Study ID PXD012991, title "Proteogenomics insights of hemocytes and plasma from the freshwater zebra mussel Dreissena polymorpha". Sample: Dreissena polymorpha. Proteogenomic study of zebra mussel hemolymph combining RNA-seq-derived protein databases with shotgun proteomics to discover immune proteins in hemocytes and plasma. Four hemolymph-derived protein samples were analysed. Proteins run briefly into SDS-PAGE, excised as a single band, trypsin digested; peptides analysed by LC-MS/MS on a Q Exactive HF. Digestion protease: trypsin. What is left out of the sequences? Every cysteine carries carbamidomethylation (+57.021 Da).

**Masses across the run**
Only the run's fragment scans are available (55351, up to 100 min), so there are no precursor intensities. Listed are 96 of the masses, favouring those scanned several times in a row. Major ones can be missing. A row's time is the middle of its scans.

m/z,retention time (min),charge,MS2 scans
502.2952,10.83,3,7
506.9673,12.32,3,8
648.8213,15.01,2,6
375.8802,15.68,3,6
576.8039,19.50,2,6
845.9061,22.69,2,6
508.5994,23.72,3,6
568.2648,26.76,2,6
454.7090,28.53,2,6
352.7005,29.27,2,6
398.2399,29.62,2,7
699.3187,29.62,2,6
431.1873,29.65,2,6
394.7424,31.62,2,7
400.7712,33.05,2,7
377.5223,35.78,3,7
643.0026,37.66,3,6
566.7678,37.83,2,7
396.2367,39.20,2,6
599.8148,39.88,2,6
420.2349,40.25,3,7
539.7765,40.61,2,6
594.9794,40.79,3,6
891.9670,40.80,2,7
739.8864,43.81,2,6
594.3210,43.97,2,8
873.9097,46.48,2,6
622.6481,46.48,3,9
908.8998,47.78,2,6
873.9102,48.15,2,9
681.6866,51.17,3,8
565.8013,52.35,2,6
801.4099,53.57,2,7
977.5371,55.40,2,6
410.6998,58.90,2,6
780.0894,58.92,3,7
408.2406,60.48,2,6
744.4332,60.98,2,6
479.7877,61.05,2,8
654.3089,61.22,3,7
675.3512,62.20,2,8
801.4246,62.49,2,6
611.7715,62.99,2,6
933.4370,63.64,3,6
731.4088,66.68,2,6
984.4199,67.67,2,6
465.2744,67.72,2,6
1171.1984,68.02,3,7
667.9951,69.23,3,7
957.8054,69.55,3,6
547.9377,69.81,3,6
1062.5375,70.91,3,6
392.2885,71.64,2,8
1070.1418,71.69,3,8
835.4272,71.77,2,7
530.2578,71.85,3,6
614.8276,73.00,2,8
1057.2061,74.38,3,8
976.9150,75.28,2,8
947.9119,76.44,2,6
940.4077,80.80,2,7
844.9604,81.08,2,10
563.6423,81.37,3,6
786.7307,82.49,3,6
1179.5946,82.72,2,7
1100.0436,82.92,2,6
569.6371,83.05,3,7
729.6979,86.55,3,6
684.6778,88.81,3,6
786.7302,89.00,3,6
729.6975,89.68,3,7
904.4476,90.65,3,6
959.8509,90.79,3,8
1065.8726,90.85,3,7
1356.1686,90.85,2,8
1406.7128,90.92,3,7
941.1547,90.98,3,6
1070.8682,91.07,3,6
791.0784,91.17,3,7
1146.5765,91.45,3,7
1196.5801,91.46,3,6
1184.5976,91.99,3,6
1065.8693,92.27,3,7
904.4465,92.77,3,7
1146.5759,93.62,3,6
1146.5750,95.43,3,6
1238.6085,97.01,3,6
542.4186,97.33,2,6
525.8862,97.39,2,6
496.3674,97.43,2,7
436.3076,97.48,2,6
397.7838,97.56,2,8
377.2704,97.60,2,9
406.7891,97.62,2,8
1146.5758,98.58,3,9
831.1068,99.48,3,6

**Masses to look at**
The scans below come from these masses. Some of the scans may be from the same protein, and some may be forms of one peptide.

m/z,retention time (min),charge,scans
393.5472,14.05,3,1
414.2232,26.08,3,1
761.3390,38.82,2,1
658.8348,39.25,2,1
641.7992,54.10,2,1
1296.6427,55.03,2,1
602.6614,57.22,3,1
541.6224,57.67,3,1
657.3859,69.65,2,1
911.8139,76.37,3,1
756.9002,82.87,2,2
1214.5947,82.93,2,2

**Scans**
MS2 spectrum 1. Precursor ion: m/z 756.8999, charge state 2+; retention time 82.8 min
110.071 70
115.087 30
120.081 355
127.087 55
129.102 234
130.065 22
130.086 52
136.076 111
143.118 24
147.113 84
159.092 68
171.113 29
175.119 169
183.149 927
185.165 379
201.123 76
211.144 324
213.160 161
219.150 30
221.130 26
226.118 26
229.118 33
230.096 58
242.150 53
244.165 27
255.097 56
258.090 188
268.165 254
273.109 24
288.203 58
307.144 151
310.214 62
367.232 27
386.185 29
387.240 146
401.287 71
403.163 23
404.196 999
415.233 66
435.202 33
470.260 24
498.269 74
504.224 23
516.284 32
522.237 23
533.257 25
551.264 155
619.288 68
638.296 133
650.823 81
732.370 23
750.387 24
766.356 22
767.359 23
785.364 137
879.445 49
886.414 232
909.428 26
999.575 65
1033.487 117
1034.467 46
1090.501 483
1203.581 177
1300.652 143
Assignment: VLPLGFTFSFPCK (confidence 0.99)
Protein: Phosphotransferase (DPMN_066707, A0A9D3YXX0)
Assignments:
y1	147.113
y2	307.144
y3	404.196
y4	551.264
y5	638.296
y6	785.364
y7	886.414
y8	1033.487
y9	1090.501
y10	1203.581
y11^2+	650.823
b2	213.160
b3	310.214
y1-H2O	129.102
y1-NH3	130.086
y3-H2O	386.185
y4-H2O	533.257
y6-H2O	767.359
a2	185.165
int. LG-CO	143.118
int. LG	171.113
int. LP-CO	183.149
int. LP	211.144
int. PC-CO	230.096
int. PC	258.090
int. PLG	268.165
int. PLGF	415.233
int. PLGFT	516.284
Imm-F	120.081

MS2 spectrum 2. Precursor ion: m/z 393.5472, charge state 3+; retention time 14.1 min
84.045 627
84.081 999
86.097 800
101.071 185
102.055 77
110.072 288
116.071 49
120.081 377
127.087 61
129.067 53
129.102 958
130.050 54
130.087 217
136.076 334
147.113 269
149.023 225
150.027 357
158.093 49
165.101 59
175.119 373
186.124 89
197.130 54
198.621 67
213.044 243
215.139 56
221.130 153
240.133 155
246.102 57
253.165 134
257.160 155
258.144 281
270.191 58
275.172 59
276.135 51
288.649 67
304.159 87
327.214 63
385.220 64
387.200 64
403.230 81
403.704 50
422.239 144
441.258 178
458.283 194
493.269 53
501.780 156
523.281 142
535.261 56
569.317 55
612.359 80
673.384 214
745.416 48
Assignment: LRGNQSTFQK (confidence 0.99)
Protein: FUN14 domain-containing protein 1 (DPMN_135017, A0A9D4FXA8)
Assignments:
y1	147.113
y2	275.172
y3	422.239
y4	523.281
b2	270.191
b3	327.214
b4	441.258
b4^2+	221.130
b5	569.317
y1-H2O	129.102
y1-NH3	130.087
y2-H2O	257.160
y2-NH3	258.144
b2-NH3	253.165
b2-NH3^2+	127.087
Imm-Q-NH3	84.045
Imm-K-NH3	84.081
Imm-L/I	86.097
Imm-Q	101.071
Imm-F	120.081

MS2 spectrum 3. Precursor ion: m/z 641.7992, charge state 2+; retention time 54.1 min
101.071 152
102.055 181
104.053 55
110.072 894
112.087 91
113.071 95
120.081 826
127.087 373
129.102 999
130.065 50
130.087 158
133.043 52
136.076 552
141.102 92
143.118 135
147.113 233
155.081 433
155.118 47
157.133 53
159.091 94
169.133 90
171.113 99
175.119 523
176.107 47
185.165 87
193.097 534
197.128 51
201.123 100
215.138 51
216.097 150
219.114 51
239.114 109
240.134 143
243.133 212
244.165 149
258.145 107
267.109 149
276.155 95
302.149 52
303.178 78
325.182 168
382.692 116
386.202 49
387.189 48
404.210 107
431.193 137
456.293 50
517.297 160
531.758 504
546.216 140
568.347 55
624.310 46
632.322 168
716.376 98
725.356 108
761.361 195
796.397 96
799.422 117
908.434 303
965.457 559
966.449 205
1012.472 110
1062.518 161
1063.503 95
Assignment: GYPGFEDLQEK (confidence 0.99)
Protein: SH3 domain-containing protein (DPMN_134308, A0A9D4JES6)
Assignments:
y1	147.113
y2	276.155
y3	404.210
y4	517.297
y5	632.322
y6	761.361
y7	908.434
y8	965.457
y9	1062.518
y9^2+	531.758
y1-H2O	129.102
y1-NH3	130.087
y2-H2O	258.145
y3-H2O	386.202
y3-NH3	387.189
a2	193.097
int. PGF	302.149
int. PGFE	431.193
int. PGFED	546.216
Imm-Q	101.071
Imm-E	102.055
Imm-F	120.081
Imm-Y	136.076

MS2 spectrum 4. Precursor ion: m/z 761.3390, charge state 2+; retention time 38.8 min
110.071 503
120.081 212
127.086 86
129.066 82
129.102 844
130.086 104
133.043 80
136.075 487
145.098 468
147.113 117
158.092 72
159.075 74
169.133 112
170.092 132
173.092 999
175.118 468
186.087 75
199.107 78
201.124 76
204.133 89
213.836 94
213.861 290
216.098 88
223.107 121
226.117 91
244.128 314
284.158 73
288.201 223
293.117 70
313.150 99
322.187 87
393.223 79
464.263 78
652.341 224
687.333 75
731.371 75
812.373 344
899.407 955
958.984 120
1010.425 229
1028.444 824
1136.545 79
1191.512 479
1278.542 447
Assignment: TAASYESCSTAAFR (confidence 0.99)
Protein: Choline/carnitine acyltransferase domain-containing protein (DPMN_118172, A0A9D4JQV2)
Assignments:
y1	175.118
y2	322.187
y3	393.223
y4	464.263
y6	652.341
y7	812.373
y8	899.407
y9	1028.444
y10	1191.512
y11	1278.542
b2	173.092
b3	244.128
y1-NH3	158.092
y9-H2O	1010.425
b3-H2O	226.117
b4-H2O	313.150
a2	145.098
int. AS	159.075
Imm-F	120.081
Imm-C(cam)	133.043
Imm-Y	136.075

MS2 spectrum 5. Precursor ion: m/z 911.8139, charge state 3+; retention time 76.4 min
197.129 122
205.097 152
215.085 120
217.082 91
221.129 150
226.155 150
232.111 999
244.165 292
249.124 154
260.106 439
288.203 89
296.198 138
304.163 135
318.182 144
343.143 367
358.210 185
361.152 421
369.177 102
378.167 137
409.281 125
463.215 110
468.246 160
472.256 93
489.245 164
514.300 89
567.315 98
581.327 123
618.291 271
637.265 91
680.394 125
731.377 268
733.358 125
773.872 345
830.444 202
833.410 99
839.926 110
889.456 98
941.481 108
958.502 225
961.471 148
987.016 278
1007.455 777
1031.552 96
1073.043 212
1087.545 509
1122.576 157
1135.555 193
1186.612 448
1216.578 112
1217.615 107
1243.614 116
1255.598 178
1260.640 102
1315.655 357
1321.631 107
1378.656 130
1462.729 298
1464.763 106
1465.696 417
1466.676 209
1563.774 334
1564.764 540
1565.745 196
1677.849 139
Assignment: no peptide assigned
Seems to contain ions of: CVTFEVEQVIEMNPK (2+), giving y2 244.165, b2 260.106, y3 358.210, b3 361.152, y4 489.245, y5 618.291, b5 637.265, y6 731.377, y7 830.444, y8 958.502, y9 1087.545, y10 1186.612, y11 1315.655, y12 1462.729, y13 1563.774

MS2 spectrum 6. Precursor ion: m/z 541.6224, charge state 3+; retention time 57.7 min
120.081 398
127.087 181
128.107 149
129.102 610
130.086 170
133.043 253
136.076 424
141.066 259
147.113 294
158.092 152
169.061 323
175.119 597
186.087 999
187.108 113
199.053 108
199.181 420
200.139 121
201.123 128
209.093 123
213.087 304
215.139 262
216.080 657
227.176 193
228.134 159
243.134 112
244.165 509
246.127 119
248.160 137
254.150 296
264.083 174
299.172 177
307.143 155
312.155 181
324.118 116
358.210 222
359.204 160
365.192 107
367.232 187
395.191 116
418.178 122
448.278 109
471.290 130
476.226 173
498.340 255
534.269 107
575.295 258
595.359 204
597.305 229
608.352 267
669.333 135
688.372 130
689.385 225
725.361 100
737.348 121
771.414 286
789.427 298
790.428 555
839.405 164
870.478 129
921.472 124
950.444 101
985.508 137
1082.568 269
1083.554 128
Assignment: ANLLEPDVYHLNPK (confidence 0.99)
Protein: Choline/carnitine acyltransferase domain-containing protein (DPMN_118172, A0A9D4JQV2)
Assignments:
y1	147.113
y2	244.165
y3	358.210
y4	471.290
y5	608.352
y6	771.414
y7	870.478
y8	985.508
y9	1082.568
b2	186.087
b3	299.172
y1-H2O	129.102
y1-NH3	130.086
y10-H2O^2+	597.305
b2-NH3	169.061
a2	158.092
int. PDV	312.155
int. HLN	365.192
int. PDVYHL	725.361
Imm-Y	136.076

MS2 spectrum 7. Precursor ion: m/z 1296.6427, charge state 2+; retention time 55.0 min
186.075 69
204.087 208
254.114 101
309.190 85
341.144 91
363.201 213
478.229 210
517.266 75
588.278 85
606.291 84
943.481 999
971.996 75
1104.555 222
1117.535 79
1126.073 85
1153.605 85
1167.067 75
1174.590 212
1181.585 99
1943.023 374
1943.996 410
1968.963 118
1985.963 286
Assignment: none found

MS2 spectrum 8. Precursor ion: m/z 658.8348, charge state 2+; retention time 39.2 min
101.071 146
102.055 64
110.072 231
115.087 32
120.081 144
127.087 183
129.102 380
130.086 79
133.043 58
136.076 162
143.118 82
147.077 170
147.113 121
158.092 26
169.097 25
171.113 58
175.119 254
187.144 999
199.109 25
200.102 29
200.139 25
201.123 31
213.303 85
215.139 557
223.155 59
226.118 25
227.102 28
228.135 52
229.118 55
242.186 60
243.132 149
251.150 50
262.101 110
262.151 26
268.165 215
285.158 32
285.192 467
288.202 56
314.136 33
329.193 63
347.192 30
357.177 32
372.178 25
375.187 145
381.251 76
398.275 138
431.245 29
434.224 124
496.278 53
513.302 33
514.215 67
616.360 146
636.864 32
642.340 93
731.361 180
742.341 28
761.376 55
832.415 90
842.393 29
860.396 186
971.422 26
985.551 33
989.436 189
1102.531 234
Assignment: TILEEAPESAEK (confidence 0.99)
Protein: SH3 domain-containing protein (DPMN_134308, A0A9D4JES6)
Assignments:
y1	147.113
y3	347.192
y4	434.224
y7	731.361
y8	860.396
y9	989.436
y10	1102.531
b2	215.139
y1-H2O	129.102
y1-NH3	130.086
y7-H2O^2+	357.177
y8-H2O	842.393
y9-H2O	971.422
a2	187.144
int. PES	314.136
int. LEE	372.178
int. PESAE	514.215
Imm-E	102.055

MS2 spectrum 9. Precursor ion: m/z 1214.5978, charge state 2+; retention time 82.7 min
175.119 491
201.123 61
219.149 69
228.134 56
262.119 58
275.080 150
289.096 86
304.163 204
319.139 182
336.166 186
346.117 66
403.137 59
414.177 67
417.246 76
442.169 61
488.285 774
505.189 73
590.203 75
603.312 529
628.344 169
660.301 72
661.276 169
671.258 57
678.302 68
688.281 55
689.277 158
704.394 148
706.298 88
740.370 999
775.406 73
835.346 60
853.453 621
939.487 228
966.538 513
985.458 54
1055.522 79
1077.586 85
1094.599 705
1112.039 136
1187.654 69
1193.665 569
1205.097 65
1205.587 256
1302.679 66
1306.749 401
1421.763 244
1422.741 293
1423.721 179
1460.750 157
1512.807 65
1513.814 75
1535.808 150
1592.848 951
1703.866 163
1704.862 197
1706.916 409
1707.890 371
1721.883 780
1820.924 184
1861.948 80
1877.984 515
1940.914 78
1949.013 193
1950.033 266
Assignment: GFNCAGVEGNDIVQLLHDAIER as its M+1 isotope (confidence 0.99)
Protein: Phosphotransferase (DPMN_066707, A0A9D3YXX0)
Assignments:
y1	175.119
y2	304.163
y3	417.246
y4	488.285
y5	603.312
y6	740.370
y7	853.453
y8	966.538
y9	1094.599
y10	1193.665
y11	1306.749
y12	1421.763
y13	1535.808
y14	1592.848
y15	1721.883
y17	1877.984
y17^2+	939.487
y18	1949.013
y20^2+	1112.039
b3	319.139
b7	706.298
b8	835.346
y15-H2O	1703.866
y15-NH3	1704.862
b6-NH3	590.203
b7-H2O	688.281
b7-NH3	689.277
a7	678.302
prec-H2O^2+	1205.097
prec-NH3^2+	1205.587
int. VQ	228.134
int. FN	262.119
int. NC	275.080
int. CAG	289.096
int. NCA	346.117
int. NCAG	403.137
y18 isotope	1950.033

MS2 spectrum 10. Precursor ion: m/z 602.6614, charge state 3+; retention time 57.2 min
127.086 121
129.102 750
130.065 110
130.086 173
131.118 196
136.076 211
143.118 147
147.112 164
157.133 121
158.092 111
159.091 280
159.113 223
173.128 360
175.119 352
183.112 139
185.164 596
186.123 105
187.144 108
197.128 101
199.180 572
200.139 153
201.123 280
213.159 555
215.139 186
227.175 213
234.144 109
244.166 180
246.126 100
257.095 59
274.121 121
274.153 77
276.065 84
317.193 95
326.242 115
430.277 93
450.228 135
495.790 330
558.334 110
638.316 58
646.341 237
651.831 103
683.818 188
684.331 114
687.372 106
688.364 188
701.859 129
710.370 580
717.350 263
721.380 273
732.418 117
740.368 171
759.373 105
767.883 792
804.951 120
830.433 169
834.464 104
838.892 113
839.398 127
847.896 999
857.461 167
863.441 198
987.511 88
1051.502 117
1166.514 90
Assignment: VLLISLDGQEVKM[+15.9949]ESK as its M+1 isotope (confidence 0.99)
Protein: Phosphotransferase (DPMN_066707, A0A9D3YXX0)
Assignments:
y1	147.112
y2	234.144
y5	638.316
y9	1051.502
y10	1166.514
y12^2+	683.818
y13^2+	740.368
b2	213.159
b3	326.242
y1-H2O	129.102
y1-NH3	130.086
y9-CH4SO	987.511
y12-CH4SO^2+	651.831
a2	185.164

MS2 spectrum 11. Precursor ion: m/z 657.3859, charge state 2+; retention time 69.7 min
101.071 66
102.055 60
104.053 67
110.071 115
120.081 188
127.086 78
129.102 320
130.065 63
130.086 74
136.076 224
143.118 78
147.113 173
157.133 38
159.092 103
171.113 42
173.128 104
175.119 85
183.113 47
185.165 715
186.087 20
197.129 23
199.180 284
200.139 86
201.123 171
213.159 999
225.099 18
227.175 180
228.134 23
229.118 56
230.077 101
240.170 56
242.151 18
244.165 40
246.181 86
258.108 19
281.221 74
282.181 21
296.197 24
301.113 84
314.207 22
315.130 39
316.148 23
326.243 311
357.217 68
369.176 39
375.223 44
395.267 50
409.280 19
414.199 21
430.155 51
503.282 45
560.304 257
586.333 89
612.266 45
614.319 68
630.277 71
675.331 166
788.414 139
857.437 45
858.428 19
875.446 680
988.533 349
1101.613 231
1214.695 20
Assignment: VLLISLDGQEVK (confidence 0.99)
Protein: Phosphotransferase (DPMN_066707, A0A9D3YXX0)
Assignments:
y1	147.113
y2	246.181
y3	375.223
y4	503.282
y5	560.304
y6	675.331
y7	788.414
y8	875.446
y9	988.533
y10	1101.613
y11	1214.695
b2	213.159
b3	326.243
y1-H2O	129.102
y1-NH3	130.086
y3-H2O	357.217
y8-H2O	857.437
y8-NH3	858.428
a2	185.165
int. IS-CO	173.128
int. IS-H2O	183.113
int. GQ	186.087
int. LL-CO	199.180
int. IS	201.123
int. LL	227.175
int. LD	229.118
int. QE	258.108
int. LIS-H2O	296.197
int. DGQ	301.113
int. LIS	314.207
int. GQE	315.130
int. SLD	316.148
int. LDGQ	414.199
int. DGQE	430.155
Imm-Q	101.071
Imm-E	102.055

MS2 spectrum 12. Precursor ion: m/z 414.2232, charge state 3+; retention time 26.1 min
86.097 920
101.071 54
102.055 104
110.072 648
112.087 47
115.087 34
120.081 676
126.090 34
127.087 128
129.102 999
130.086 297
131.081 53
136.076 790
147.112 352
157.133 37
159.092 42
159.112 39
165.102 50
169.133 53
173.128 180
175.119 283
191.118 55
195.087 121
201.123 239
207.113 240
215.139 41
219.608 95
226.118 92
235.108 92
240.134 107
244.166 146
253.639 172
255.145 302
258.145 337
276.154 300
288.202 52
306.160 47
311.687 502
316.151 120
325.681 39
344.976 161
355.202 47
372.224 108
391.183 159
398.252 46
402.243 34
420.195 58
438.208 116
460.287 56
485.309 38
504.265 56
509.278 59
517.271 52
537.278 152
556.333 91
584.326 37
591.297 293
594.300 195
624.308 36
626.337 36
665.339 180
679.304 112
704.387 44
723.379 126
Assignment: HGKDVLSLDEK (confidence 0.99)
Protein: Choline/carnitine acyltransferase domain-containing protein (DPMN_118172, A0A9D4JQV2)
Assignments:
y1	147.112
y2	276.154
y3	391.183
y4	504.265
y5	591.297
y6	704.387
b2	195.087
b4	438.208
b4^2+	219.608
b5	537.278
b6^2+	325.681
y1-H2O	129.102
y1-NH3	130.086
y2-H2O	258.145
b4-H2O	420.195
a5	509.278
int. SLD	316.151
Imm-L/I	86.097
Imm-E	102.055
Imm-H	110.072

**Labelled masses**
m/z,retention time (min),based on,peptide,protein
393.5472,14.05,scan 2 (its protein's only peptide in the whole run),LRGNQSTFQK,FUN14 domain-containing protein 1 (A0A9D4FXA8) (rests on one peptide)
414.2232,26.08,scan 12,HGKDVLSLDEK,Choline/carnitine acyltransferase domain-containing protein (A0A9D4JQV2)
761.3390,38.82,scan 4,TAASYESCSTAAFR,Choline/carnitine acyltransferase domain-containing protein (A0A9D4JQV2)
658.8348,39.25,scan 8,TILEEAPESAEK,SH3 domain-containing protein (A0A9D4JES6)
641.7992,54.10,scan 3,GYPGFEDLQEK,SH3 domain-containing protein (A0A9D4JES6)
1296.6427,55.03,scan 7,unknown,-
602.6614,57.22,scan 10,VLLISLDGQEVKM[+15.9949]ESK as its M+1 isotope,Phosphotransferase (A0A9D3YXX0)
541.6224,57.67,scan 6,ANLLEPDVYHLNPK,Choline/carnitine acyltransferase domain-containing protein (A0A9D4JQV2)
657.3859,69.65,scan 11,VLLISLDGQEVK,Phosphotransferase (A0A9D3YXX0)
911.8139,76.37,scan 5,unknown,-
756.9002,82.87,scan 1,VLPLGFTFSFPCK,Phosphotransferase (A0A9D3YXX0)
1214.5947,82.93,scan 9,GFNCAGVEGNDIVQLLHDAIER as its M+1 isotope,Phosphotransferase (A0A9D3YXX0)

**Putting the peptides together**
- Scans 1, 9, 10 and 11: 4 peptides of Phosphotransferase (DPMN_066707, A0A9D3YXX0). These scans cover residues 126-141, 178-190 and 205-226 of its 378 residues.
- Scans 3 and 8: 2 peptides of SH3 domain-containing protein (DPMN_134308, A0A9D4JES6). These scans cover residues 414-424 and 430-441 of its 863 residues.
- Scans 4, 6 and 12: 3 peptides of Choline/carnitine acyltransferase domain-containing protein (DPMN_118172, A0A9D4JQV2). These scans cover residues 179-192, 240-250 and 506-519 of its 683 residues.